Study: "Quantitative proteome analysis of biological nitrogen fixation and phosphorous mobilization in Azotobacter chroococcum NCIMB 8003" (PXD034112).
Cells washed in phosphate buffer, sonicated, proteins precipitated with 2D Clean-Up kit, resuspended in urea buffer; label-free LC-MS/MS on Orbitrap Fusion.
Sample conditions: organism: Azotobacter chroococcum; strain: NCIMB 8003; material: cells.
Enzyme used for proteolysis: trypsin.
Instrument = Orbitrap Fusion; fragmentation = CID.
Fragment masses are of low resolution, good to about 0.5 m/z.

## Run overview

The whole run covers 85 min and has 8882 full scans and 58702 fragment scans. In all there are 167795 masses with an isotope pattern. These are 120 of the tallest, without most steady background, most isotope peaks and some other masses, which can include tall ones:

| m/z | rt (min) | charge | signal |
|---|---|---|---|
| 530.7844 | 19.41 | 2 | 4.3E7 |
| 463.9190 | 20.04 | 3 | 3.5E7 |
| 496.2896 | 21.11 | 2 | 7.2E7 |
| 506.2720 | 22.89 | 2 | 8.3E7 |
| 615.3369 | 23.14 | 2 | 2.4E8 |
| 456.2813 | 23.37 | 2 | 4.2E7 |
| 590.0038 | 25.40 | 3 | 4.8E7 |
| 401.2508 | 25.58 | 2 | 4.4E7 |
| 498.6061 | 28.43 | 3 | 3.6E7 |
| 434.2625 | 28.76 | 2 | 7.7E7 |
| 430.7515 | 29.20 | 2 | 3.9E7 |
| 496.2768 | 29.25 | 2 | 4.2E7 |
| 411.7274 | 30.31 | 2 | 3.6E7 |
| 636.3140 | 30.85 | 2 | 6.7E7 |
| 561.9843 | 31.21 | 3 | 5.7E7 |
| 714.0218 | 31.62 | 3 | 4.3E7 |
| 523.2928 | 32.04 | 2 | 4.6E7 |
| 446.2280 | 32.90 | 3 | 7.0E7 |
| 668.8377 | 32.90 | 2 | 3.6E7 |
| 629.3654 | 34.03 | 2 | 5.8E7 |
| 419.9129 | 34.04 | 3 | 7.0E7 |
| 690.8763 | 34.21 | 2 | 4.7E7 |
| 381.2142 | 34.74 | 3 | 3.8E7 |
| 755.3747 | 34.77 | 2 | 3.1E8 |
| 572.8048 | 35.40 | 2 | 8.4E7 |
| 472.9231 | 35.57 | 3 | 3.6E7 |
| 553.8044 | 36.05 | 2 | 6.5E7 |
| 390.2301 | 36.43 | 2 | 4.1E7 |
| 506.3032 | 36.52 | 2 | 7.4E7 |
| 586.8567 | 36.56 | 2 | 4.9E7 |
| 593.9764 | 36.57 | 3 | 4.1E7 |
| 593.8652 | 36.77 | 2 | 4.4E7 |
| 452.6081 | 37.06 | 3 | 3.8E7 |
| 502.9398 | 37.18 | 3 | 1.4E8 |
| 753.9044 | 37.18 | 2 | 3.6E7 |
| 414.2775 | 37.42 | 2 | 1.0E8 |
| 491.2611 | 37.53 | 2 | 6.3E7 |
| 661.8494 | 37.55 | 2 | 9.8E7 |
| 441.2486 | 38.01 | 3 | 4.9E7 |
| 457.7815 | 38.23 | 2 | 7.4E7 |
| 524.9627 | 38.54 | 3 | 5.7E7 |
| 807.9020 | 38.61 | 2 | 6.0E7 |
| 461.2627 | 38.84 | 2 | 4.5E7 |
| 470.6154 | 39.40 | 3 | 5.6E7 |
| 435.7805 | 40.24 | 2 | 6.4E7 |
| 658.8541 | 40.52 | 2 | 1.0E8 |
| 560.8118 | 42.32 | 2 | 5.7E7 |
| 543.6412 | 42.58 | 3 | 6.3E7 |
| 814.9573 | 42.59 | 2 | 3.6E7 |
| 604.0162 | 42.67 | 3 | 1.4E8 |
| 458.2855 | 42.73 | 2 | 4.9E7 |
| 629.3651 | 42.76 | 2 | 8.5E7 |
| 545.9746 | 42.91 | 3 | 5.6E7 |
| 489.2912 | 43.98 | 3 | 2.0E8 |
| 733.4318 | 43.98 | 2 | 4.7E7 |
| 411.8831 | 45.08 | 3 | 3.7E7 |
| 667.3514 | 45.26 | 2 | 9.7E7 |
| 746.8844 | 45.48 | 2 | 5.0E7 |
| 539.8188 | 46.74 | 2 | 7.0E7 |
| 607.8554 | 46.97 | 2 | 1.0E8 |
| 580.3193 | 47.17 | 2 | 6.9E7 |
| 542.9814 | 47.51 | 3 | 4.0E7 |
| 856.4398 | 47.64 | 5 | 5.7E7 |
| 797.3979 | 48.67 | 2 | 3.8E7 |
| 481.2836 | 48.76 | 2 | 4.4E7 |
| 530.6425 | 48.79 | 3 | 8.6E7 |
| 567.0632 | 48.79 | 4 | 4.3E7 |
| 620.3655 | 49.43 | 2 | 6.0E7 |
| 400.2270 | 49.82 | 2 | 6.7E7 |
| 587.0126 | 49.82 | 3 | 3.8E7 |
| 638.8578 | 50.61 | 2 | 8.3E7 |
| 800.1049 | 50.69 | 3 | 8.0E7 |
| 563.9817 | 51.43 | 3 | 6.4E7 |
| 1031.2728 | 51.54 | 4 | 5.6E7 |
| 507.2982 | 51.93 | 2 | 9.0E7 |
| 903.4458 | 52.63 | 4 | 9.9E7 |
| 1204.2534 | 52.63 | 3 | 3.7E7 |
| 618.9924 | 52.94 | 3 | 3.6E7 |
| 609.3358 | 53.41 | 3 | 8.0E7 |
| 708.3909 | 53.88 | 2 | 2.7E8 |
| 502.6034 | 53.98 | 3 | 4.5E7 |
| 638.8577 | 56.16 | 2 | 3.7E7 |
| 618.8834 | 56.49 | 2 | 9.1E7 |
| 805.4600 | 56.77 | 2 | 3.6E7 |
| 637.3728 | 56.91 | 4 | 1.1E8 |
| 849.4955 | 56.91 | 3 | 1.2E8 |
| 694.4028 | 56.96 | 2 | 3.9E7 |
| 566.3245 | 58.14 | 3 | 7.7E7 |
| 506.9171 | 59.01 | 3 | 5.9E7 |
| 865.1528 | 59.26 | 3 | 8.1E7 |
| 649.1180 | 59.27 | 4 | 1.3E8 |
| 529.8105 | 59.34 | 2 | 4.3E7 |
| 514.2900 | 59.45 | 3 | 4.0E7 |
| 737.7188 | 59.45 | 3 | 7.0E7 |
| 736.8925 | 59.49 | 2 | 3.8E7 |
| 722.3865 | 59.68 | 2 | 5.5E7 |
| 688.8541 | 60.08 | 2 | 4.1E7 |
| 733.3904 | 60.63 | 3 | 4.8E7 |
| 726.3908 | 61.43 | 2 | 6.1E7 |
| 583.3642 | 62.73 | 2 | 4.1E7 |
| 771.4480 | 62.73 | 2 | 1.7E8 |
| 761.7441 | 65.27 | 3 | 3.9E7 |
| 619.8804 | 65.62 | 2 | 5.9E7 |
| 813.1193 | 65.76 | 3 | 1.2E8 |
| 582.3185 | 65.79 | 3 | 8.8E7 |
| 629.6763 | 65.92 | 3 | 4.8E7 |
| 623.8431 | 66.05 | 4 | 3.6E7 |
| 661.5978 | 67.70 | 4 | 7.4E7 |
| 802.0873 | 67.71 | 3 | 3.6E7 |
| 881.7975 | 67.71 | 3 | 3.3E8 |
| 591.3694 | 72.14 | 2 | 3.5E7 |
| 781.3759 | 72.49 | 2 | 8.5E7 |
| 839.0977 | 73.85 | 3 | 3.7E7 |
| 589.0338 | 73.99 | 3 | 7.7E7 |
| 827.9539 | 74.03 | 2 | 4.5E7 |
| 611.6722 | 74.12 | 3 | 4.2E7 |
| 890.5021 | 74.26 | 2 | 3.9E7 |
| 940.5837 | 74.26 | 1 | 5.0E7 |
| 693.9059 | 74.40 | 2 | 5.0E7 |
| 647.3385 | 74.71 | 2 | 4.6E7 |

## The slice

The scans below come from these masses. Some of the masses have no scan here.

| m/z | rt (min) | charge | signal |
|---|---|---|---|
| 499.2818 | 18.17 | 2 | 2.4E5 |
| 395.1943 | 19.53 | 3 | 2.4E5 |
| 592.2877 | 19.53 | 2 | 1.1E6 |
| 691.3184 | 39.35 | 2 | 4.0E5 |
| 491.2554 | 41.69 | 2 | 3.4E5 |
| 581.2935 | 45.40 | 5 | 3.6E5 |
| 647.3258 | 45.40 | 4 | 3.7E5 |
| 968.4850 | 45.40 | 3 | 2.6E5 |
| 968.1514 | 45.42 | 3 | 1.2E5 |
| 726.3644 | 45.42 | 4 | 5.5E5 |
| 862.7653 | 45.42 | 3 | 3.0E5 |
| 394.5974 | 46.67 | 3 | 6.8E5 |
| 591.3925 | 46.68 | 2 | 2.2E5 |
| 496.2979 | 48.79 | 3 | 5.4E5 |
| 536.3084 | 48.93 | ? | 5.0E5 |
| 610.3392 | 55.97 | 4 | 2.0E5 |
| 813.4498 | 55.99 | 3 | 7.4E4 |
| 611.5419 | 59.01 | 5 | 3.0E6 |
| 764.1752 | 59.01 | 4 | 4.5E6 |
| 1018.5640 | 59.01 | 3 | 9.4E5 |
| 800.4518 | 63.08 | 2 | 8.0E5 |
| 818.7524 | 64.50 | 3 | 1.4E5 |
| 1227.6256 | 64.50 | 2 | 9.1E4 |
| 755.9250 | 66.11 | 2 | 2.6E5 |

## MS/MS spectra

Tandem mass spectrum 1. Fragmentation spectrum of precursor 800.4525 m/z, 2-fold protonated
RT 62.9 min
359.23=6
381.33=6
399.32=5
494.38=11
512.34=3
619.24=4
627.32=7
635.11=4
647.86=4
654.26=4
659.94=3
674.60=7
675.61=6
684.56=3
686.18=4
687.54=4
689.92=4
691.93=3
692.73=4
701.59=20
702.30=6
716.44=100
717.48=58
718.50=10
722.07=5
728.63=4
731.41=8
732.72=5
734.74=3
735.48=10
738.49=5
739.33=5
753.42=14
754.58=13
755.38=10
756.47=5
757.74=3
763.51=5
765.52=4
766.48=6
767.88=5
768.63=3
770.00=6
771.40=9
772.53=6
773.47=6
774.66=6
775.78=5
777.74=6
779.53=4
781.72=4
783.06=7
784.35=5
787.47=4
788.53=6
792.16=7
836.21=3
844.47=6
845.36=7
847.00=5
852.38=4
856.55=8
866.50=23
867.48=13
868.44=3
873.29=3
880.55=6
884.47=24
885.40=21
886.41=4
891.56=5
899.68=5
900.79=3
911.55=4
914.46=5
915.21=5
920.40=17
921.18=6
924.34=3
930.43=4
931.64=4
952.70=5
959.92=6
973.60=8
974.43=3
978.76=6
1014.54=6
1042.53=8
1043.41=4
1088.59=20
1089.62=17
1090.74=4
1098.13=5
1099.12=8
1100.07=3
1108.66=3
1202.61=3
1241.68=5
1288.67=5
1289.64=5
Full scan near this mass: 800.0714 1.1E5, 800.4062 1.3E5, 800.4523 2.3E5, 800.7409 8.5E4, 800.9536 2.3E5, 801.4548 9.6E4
Leading candidate: VVLSIDEQPPYAIR
Reliability: secure
Peaks accounted for:
359.23 y3
381.33 b4-H2O
399.32 b4
494.38 b5-H2O
512.34 b5
627.32 b6
701.59 y12^2+
716.44 y6
717.48 y6 M+1
738.49 b7-H2O
844.47 y7
866.50 b8-H2O
884.47 b8
973.60 y8
974.43 y8 M+1
1088.59 y9
1089.62 y9 M+1
1241.68 b11
1288.67 y11

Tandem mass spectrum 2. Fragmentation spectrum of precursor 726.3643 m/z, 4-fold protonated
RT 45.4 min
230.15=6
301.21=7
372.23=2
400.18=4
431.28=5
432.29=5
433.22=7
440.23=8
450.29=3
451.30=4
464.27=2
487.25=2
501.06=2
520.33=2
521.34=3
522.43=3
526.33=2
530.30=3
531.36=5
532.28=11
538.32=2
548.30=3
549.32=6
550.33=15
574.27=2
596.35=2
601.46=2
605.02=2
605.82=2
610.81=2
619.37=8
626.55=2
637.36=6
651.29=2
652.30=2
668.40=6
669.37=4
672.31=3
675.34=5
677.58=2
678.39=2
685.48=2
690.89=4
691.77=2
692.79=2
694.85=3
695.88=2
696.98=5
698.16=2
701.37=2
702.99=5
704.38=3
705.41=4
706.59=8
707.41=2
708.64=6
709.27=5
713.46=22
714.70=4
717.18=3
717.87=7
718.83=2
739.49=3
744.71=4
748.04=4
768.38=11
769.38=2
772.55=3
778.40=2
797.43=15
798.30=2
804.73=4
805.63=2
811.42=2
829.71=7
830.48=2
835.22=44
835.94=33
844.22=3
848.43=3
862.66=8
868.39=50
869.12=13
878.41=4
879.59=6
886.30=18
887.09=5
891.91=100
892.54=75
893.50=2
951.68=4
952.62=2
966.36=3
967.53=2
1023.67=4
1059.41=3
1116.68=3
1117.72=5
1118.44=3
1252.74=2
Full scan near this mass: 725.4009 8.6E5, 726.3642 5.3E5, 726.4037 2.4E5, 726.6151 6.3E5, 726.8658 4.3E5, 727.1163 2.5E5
Leading candidate: TQAVNSANSQFFINHKDNAFLDHGAR
Reliability: secure
Peaks accounted for:
230.15 b2
301.21 b3
400.18 b4
440.23 y4
668.40 y6
672.31 b7
706.59 y18^3+
748.04 y13^2+
768.38 b8-H2O or y20^3+
797.43 y7-H2O or y21^3+
835.22 y22^3+
868.39 y23^3+
869.12 y15-H2O^2+
891.91 y24^3+

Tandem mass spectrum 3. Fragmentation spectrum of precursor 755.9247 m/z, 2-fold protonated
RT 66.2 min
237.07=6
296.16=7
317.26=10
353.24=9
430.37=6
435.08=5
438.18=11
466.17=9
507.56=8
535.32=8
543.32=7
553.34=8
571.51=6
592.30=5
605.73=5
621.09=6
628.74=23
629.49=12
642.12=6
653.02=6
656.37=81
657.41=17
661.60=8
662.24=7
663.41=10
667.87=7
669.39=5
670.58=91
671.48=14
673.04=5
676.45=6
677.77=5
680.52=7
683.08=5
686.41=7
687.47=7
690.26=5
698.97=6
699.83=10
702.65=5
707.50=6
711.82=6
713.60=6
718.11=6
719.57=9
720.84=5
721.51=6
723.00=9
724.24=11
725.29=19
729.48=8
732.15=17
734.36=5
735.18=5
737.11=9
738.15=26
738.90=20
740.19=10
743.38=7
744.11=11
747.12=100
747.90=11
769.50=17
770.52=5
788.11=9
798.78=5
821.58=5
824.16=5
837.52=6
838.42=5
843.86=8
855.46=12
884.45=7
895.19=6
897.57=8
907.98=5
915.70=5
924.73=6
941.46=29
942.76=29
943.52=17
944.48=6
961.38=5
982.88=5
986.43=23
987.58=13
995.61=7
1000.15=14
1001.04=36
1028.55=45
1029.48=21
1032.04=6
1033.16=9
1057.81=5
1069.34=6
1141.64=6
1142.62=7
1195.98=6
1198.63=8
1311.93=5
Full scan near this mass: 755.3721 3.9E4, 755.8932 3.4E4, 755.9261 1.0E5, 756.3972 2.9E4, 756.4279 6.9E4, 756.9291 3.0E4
Leading candidate: QALGLSGDLPELARA
Reliability: secure
Peaks accounted for:
296.16 b3-NH3
317.26 y3
353.24 b4-NH3
430.37 y4
466.17 b5-NH3
553.34 b6-NH3
656.37 y6
657.41 y6 M+1
725.29 b8-NH3
747.12 p-H2O^2+
769.50 y7
770.52 y7 M+1
837.52 b9-H2O
855.46 b9
884.45 y8
941.46 y9
1028.55 y10
1029.48 y10 M+1
1141.64 y11
1198.63 y12

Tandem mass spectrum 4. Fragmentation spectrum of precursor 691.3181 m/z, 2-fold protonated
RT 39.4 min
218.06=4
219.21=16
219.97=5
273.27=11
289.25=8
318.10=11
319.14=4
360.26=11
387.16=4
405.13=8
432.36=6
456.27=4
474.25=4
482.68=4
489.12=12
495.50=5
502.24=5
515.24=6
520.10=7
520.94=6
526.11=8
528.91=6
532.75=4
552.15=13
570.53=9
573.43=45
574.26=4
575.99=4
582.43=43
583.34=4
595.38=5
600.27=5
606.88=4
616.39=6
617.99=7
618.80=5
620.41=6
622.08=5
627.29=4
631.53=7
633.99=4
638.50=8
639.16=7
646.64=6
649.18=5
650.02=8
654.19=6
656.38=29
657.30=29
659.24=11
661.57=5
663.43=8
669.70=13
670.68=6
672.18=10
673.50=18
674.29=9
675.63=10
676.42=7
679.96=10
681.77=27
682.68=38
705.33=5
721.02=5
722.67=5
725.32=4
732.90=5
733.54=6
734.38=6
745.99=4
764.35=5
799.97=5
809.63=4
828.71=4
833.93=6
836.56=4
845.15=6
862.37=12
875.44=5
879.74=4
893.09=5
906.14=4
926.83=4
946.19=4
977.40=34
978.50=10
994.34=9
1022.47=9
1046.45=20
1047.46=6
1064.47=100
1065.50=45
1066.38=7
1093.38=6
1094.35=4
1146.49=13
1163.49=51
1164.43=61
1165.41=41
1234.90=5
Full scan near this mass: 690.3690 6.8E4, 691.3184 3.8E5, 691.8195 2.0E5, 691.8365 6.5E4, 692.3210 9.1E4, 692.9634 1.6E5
Leading candidate: FAVSDEDEEAAKA
Reliability: secure
Peaks accounted for:
218.06 y2
219.21 b2
289.25 y3
318.10 b3
360.26 y4
387.16 b4-H2O
405.13 b4
489.12 y5 or y9^2+
502.24 b5-H2O
532.75 y10^2+
573.43 y11-H2O^2+
582.43 y11^2+
600.27 y6-H2O
649.18 b6
682.68 p-H2O^2+
764.35 b7
862.37 y8
977.40 y9
978.50 y9 M+1
1022.47 b9
1046.45 y10-H2O
1064.47 y10
1065.50 y10 M+1
1093.38 b10
1094.35 b10 M+1
1146.49 b11-H2O or y11-NH3
1163.49 y11
1164.43 b11
1165.41 b11 M+1

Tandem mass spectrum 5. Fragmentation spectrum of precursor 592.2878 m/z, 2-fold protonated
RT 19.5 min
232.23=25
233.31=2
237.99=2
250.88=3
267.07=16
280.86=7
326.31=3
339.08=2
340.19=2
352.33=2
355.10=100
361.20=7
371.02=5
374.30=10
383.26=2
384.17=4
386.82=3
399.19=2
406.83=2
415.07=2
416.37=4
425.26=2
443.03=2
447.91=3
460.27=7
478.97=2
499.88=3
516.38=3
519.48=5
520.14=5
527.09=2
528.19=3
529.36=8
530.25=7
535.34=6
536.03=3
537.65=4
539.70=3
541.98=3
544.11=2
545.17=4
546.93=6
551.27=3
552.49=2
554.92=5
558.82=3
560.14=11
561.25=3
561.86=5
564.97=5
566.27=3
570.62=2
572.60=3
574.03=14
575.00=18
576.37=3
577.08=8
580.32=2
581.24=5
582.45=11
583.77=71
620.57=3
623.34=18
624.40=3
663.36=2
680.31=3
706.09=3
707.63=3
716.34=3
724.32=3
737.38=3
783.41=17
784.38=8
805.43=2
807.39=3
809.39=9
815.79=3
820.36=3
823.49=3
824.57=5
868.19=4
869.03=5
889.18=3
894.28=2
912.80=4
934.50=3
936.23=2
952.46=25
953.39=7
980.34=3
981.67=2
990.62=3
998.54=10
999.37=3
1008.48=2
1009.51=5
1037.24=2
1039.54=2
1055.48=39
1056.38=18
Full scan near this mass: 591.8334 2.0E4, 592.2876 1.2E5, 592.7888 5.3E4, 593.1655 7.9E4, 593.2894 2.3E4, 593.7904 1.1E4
Leading candidate: KGSQC[+57.0215]YVEGR
Reliability: secure
Peaks accounted for:
232.23 y2
361.20 y3
383.26 b4-H2O
384.17 b4-NH3
460.27 y4
583.77 p-H2O^2+
623.34 y5
624.40 y5 M+1
724.32 b6
783.41 y6
784.38 y6 M+1
805.43 b7-H2O
823.49 b7
934.50 b8-H2O
952.46 b8
953.39 b8 M+1
998.54 y8
999.37 y8 M+1
1009.51 b9
1055.48 y9
1056.38 y9 M+1

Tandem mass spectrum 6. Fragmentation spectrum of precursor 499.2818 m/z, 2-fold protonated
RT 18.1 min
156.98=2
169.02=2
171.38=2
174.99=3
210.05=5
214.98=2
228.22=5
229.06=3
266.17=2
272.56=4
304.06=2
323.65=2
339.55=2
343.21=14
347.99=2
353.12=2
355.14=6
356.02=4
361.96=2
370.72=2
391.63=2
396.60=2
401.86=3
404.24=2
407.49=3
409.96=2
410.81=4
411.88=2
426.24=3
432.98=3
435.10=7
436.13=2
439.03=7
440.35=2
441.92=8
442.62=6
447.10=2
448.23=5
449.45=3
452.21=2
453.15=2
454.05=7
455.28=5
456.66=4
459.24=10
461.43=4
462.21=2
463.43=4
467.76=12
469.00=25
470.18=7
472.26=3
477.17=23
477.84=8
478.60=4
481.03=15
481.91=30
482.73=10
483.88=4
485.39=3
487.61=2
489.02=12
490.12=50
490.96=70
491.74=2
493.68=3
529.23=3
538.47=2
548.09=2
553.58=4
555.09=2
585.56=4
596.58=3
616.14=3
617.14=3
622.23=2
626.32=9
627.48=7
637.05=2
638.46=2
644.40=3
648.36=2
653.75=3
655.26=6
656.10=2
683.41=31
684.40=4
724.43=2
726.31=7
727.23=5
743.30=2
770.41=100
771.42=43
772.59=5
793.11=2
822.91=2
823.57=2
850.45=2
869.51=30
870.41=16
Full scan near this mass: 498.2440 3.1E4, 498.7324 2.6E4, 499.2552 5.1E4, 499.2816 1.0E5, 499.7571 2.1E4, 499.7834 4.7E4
Leading candidate: KVSGPGEAPR
Reliability: secure
Peaks accounted for:
174.99 y1
228.22 b2
343.21 y3
355.14 b4-NH3
472.26 y4
490.12 p-H2O^2+
529.23 y5
626.32 y6
655.26 b7
656.10 b7 M+1
683.41 y7
684.40 y7 M+1
726.31 b8
770.41 y8
771.42 y8 M+1
869.51 y9
870.41 y9 M+1

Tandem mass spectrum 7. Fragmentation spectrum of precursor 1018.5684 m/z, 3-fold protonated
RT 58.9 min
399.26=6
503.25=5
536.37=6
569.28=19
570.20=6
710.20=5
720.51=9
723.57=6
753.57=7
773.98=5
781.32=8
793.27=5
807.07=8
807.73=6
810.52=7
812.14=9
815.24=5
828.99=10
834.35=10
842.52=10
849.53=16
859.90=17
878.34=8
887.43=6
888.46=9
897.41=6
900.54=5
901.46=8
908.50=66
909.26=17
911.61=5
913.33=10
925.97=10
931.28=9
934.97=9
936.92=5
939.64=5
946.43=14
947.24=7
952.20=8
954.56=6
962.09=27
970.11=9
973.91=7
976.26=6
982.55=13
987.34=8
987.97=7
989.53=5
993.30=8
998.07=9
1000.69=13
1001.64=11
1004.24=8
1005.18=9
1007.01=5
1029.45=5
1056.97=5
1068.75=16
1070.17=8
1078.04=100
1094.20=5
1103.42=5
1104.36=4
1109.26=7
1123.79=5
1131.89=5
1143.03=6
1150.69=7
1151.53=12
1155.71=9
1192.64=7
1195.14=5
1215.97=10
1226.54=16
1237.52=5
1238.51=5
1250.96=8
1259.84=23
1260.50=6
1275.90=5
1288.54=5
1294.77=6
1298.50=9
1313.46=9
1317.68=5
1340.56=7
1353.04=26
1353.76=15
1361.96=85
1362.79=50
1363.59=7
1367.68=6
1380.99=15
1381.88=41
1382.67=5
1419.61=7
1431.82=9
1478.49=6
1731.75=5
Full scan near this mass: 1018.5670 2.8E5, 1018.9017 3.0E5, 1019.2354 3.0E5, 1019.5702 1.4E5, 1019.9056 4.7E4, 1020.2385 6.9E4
Leading candidate: AFLPGSLVDVRPVRDTTHLEGKELEFK
Reliability: probable
Peaks accounted for:
536.37 y4
773.98 y13^2+
812.14 b15^2+
900.54 b9
901.46 y15^2+
908.50 y24^3+
913.33 b17^2+
970.11 b26^3+
1068.75 y18-H2O^2+
1078.04 y18^2+
1155.71 b11
1195.14 b22^2+
1259.84 b23^2+
1313.46 y23^2+
1361.96 y24^2+
1380.99 b25^2+
1431.82 y12

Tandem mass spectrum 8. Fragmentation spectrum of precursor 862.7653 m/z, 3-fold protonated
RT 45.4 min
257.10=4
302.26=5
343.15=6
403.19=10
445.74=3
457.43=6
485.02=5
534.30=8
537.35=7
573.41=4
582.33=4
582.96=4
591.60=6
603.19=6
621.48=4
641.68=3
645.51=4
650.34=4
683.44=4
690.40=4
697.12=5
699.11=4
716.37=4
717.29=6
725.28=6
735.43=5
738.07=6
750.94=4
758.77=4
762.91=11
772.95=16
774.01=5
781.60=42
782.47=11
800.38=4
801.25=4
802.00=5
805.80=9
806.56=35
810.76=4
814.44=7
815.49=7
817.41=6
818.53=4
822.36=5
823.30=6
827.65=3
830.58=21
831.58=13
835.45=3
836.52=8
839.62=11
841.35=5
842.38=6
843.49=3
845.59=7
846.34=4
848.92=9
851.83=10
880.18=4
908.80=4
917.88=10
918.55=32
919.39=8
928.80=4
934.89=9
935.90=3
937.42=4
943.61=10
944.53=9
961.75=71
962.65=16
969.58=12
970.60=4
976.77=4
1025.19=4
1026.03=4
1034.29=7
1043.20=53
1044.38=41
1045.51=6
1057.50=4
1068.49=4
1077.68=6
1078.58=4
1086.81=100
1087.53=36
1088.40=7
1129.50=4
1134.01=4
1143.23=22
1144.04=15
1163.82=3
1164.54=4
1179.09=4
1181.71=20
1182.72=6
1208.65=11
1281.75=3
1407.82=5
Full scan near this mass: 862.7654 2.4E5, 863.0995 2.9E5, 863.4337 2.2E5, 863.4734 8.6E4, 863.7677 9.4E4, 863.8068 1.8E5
Leading candidate: VAMISYSTGDSGSGAEVDKVREATR
Reliability: probable
Peaks accounted for:
302.26 b3
738.07 y14^2+
781.60 y15^2+
835.45 b8-H2O
917.88 y18^2+
961.75 y19^2+
1043.20 y20^2+
1086.81 y21^2+
1143.23 y22^2+
1208.65 y23^2+

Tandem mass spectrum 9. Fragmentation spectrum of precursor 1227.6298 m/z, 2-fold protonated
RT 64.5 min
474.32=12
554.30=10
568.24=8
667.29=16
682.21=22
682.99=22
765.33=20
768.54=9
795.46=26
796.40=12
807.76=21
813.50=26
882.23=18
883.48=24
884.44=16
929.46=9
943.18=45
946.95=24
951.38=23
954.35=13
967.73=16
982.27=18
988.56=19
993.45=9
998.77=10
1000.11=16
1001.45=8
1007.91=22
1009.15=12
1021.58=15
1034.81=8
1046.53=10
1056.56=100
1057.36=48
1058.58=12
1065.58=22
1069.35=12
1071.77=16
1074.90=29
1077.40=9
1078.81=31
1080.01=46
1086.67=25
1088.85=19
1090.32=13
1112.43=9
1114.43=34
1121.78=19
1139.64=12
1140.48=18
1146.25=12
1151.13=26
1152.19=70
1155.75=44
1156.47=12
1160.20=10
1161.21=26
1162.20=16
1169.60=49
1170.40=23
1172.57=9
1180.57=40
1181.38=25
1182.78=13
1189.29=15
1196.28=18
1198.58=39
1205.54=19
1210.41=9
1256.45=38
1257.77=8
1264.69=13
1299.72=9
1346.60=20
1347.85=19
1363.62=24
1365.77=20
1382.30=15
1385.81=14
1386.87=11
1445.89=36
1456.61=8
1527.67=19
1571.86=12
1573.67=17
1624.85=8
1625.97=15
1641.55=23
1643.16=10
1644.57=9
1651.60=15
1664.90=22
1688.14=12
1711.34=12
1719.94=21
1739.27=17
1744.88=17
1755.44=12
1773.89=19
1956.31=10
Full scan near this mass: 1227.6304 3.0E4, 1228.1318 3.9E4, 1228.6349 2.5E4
Leading candidate: LNTVASNIANAETVSSSIDQTYR
Reliability: secure
Peaks accounted for:
568.24 b6-H2O
682.21 y5
795.46 y6 or b8-H2O
813.50 b8
998.77 b10
1056.56 y9
1057.36 y9 M+1
1114.43 y21^2+
1155.75 y10
1180.57 b12-H2O
1181.38 b12-H2O M+1
1198.58 b12
1256.45 y11
1299.72 b13
1385.81 y12
1386.87 y12 M+1
1456.61 y13

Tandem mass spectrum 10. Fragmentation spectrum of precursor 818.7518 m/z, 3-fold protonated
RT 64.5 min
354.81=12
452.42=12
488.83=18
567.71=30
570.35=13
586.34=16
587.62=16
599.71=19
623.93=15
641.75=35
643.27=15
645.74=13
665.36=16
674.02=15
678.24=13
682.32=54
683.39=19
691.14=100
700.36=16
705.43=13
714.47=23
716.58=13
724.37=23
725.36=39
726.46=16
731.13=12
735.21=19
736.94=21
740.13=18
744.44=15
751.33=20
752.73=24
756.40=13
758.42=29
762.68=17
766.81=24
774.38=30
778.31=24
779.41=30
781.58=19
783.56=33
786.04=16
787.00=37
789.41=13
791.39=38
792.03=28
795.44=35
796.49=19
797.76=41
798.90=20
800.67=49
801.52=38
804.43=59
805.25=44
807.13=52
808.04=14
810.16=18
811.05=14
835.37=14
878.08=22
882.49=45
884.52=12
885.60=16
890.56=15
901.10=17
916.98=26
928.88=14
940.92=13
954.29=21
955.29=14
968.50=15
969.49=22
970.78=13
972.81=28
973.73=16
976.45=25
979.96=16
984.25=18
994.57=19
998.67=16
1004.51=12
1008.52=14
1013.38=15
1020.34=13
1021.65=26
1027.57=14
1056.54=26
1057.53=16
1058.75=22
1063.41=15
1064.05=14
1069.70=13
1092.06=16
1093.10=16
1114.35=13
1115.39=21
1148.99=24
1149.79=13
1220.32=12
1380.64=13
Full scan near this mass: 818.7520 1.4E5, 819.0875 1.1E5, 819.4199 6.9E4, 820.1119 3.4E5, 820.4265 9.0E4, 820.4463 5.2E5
Same neutral mass as scan 9, at another charge and at about the same time. Shared peaks include that scan's y5, y9 and y21^2+.
Leading candidate: LNTVASNIANAETVSSSIDQTYR
Reliability: secure
Peaks accounted for:
586.34 b6
665.36 y5-NH3
682.32 y5
691.14 b14-H2O^2+
700.36 b7
786.04 y14^2+
787.00 b16^2+
795.44 y6
878.08 y16^2+ or b18-H2O^2+
882.49 y7
884.52 b9
969.49 y8
1008.52 b20^2+
1056.54 y9
1057.53 y9 M+1
1069.70 b11
1114.35 y21^2+

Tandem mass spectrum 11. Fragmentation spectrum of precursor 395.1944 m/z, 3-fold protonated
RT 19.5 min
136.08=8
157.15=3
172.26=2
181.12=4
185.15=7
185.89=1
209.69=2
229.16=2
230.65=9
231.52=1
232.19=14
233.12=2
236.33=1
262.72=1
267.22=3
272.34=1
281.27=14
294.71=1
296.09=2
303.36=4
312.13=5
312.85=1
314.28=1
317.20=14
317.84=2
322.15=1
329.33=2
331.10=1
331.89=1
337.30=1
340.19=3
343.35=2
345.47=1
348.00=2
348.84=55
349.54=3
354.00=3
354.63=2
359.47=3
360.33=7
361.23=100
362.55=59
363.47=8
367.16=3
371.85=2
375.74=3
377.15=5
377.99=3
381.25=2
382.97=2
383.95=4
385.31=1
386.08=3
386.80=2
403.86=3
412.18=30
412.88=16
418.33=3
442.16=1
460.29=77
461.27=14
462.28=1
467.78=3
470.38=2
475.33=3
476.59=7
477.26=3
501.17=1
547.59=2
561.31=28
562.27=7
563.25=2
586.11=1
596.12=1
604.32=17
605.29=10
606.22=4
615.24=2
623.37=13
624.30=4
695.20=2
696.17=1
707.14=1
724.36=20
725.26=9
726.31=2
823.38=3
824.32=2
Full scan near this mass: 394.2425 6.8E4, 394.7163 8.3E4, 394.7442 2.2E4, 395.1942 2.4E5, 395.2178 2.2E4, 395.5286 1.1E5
Same neutral mass as scan 5, at another charge and at about the same time. Recurring here: that scan's b6, b7, y2, y3, y4 and y5.
Leading candidate: KGSQC[+57.0215]YVEGR
Reliability: secure
Peaks accounted for:
136.08 immonium Y
157.15 y1-H2O
181.12 y3^2+
230.65 y4^2+
232.19 y2
281.27 b5^2+
361.23 y3
362.55 b6^2+
412.18 b7^2+
460.29 y4
461.27 y4 M+1
561.31 b5
562.27 b5 M+1
623.37 y5
624.30 y5 M+1
724.36 b6
725.26 b6 M+1
823.38 b7

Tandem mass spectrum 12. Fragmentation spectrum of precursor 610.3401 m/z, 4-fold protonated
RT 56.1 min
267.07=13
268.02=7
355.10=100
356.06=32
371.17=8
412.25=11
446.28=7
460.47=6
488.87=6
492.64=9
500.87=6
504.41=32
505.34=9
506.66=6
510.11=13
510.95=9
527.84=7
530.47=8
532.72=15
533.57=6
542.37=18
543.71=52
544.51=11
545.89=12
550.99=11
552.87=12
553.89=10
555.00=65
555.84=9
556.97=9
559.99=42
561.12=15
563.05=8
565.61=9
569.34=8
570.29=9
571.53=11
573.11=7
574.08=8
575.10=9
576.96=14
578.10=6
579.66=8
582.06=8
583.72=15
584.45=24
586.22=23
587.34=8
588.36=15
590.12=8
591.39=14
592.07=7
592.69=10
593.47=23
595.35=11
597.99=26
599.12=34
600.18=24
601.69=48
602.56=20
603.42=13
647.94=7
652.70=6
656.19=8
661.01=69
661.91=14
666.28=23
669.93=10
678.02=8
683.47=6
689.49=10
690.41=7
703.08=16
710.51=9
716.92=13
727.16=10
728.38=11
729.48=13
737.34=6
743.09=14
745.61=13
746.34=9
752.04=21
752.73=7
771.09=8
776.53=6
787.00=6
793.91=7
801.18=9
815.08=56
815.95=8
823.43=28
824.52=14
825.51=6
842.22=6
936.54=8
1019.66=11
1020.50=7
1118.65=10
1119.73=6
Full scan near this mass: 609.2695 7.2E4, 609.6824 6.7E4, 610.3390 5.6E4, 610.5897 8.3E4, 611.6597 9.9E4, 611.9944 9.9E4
Leading candidate: ALYRVEDGDVVITALPHQVSGAK
Reliability: probable
Peaks accounted for:
504.41 b4 or y10^2+
555.00 y11^2+
559.99 b10^2+
661.01 y13^2+
710.51 y14^2+
752.04 b14^2+
823.43 y8
824.52 y8 M+1
936.54 y9
1019.66 b9
1020.50 b9 M+1
1118.65 b10 or y21-H2O^2+

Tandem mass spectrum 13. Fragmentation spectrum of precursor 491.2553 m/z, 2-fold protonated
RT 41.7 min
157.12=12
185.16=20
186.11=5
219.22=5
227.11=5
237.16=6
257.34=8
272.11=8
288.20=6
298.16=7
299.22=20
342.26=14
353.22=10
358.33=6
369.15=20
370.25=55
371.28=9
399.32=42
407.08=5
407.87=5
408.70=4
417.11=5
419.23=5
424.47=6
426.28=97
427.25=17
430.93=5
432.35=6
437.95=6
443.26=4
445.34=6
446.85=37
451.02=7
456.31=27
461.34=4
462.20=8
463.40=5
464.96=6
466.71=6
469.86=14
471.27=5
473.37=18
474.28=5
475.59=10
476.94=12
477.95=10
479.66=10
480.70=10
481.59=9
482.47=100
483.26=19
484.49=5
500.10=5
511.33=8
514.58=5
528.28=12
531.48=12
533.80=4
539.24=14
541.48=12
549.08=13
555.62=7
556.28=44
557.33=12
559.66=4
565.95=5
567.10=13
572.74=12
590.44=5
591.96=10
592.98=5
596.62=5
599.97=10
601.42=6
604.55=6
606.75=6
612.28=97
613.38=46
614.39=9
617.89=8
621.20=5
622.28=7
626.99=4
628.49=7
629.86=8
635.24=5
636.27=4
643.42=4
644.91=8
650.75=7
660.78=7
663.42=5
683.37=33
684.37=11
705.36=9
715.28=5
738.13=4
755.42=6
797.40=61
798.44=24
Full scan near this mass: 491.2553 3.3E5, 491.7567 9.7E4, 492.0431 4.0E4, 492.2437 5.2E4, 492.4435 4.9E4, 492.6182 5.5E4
Leading candidate: ALNAWGAAHA
Reliability: secure
Peaks accounted for:
157.12 a2
185.16 b2
227.11 y2
298.16 y3
299.22 b3
342.26 a4 or y7^2+
353.22 b4-NH3
369.15 y4
370.25 b4
371.28 b4 M+1
399.32 y8^2+
426.28 y5
427.25 y5 M+1
446.85 b9^2+
482.47 p-H2O^2+
528.28 a5
539.24 b5-NH3
556.28 b5
557.33 b5 M+1
612.28 y6
683.37 y7
755.42 b8
797.40 y8
798.44 y8 M+1

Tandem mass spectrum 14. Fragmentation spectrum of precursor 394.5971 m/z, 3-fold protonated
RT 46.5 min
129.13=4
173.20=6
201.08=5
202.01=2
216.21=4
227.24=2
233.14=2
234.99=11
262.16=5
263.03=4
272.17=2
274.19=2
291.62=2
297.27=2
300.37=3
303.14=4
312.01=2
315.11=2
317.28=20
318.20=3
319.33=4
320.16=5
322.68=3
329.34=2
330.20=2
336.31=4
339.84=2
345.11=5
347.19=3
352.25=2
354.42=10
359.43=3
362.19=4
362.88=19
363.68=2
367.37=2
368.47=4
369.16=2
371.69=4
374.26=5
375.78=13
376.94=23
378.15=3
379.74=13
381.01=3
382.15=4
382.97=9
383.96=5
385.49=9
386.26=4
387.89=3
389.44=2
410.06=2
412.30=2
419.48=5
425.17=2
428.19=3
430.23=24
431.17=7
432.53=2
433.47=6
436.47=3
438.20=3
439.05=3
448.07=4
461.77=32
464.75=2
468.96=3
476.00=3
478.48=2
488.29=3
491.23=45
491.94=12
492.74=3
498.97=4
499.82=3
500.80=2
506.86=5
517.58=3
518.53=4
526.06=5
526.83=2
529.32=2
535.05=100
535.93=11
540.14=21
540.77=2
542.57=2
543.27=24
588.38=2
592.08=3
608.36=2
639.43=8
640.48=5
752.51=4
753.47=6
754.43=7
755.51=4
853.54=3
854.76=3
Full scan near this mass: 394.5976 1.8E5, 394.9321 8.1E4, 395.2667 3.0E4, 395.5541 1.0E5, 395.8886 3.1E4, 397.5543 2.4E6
Leading candidate: LSKVPNIIGIK
Reliability: secure
Peaks accounted for:
201.08 b2
317.28 y3
376.94 b7^2+
428.19 b4
430.23 y4
431.17 y4 M+1
461.77 b9^2+
491.23 y9^2+
535.05 y10^2+
543.27 y5
639.43 b6
752.51 b7
754.43 y7
755.51 y7 M+1
853.54 y8

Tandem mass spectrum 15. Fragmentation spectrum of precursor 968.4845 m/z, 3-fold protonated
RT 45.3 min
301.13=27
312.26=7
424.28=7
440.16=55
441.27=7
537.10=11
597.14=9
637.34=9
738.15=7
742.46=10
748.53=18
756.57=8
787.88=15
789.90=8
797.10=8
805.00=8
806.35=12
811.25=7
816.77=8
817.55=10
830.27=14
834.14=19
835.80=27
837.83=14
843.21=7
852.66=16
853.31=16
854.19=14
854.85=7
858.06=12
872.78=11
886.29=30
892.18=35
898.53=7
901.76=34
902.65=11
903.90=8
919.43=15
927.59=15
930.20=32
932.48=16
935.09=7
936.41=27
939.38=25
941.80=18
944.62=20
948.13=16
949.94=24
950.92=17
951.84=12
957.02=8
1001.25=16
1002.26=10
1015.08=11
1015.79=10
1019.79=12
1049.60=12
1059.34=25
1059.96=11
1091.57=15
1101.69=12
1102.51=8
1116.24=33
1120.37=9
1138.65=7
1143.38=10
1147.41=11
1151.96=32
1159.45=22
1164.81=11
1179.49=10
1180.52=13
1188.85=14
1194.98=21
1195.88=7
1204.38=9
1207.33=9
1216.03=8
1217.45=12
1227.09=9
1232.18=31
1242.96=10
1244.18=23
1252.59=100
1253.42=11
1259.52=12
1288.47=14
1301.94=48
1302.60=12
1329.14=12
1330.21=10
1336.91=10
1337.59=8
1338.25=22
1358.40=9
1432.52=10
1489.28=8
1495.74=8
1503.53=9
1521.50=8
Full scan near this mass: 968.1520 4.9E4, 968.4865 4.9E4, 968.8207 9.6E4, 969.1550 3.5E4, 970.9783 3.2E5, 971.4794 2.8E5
Relative to scan 2, this peptide measures about 1.00 Da heavier. Recurring here: that scan's y4, y13^2+ and y24^3+.
Leading candidate: TQAVNSANSQFFINHKDN[+0.9840]AFLDHGAR
Reliability: probable
Peaks accounted for:
301.13 b3 or b6^2+
440.16 y4
441.27 y4 M+1
537.10 y5-H2O or y14^3+
748.53 y13^2+
805.00 y14^2+
830.27 b15^2+
886.29 y8
892.18 y24^3+
1001.25 y9 or b10
1015.79 y17^2+
1059.34 y18^2+
1116.24 y10
1151.96 y20^2+
1232.18 b22^2+
1252.59 y22^2+
1301.94 y23^2+
1337.59 y24^2+
1495.74 y13

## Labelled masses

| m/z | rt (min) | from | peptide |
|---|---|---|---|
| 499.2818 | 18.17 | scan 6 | KVSGPGEAPR |
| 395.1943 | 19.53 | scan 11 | KGSQC[+57.0215]YVEGR |
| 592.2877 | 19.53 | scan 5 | KGSQC[+57.0215]YVEGR |
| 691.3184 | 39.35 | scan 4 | FAVSDEDEEAAKA |
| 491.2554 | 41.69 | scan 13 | ALNAWGAAHA |
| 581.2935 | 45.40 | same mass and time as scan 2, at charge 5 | TQAVNSANSQFFINHKDNAFLDHGAR |
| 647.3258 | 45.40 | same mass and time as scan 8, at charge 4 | VAMISYSTGDSGSGAEVDKVREATR |
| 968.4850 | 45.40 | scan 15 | TQAVNSANSQFFINHKDN[+0.9840]AFLDHGAR |
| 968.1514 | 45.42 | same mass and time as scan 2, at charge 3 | TQAVNSANSQFFINHKDNAFLDHGAR |
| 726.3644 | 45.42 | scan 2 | TQAVNSANSQFFINHKDNAFLDHGAR |
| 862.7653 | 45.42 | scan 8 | VAMISYSTGDSGSGAEVDKVREATR |
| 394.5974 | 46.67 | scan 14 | LSKVPNIIGIK |
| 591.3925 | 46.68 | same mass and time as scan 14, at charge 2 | LSKVPNIIGIK |
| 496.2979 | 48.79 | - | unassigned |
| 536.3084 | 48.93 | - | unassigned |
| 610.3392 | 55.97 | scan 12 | ALYRVEDGDVVITALPHQVSGAK |
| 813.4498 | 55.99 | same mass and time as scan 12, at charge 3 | ALYRVEDGDVVITALPHQVSGAK |
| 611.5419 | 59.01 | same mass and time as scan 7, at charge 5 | AFLPGSLVDVRPVRDTTHLEGKELEFK |
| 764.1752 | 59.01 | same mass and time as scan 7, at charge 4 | AFLPGSLVDVRPVRDTTHLEGKELEFK |
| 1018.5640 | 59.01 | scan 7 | AFLPGSLVDVRPVRDTTHLEGKELEFK |
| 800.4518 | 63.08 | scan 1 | VVLSIDEQPPYAIR |
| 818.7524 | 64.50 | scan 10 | LNTVASNIANAETVSSSIDQTYR |
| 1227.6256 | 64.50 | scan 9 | LNTVASNIANAETVSSSIDQTYR |
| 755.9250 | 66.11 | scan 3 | QALGLSGDLPELARA |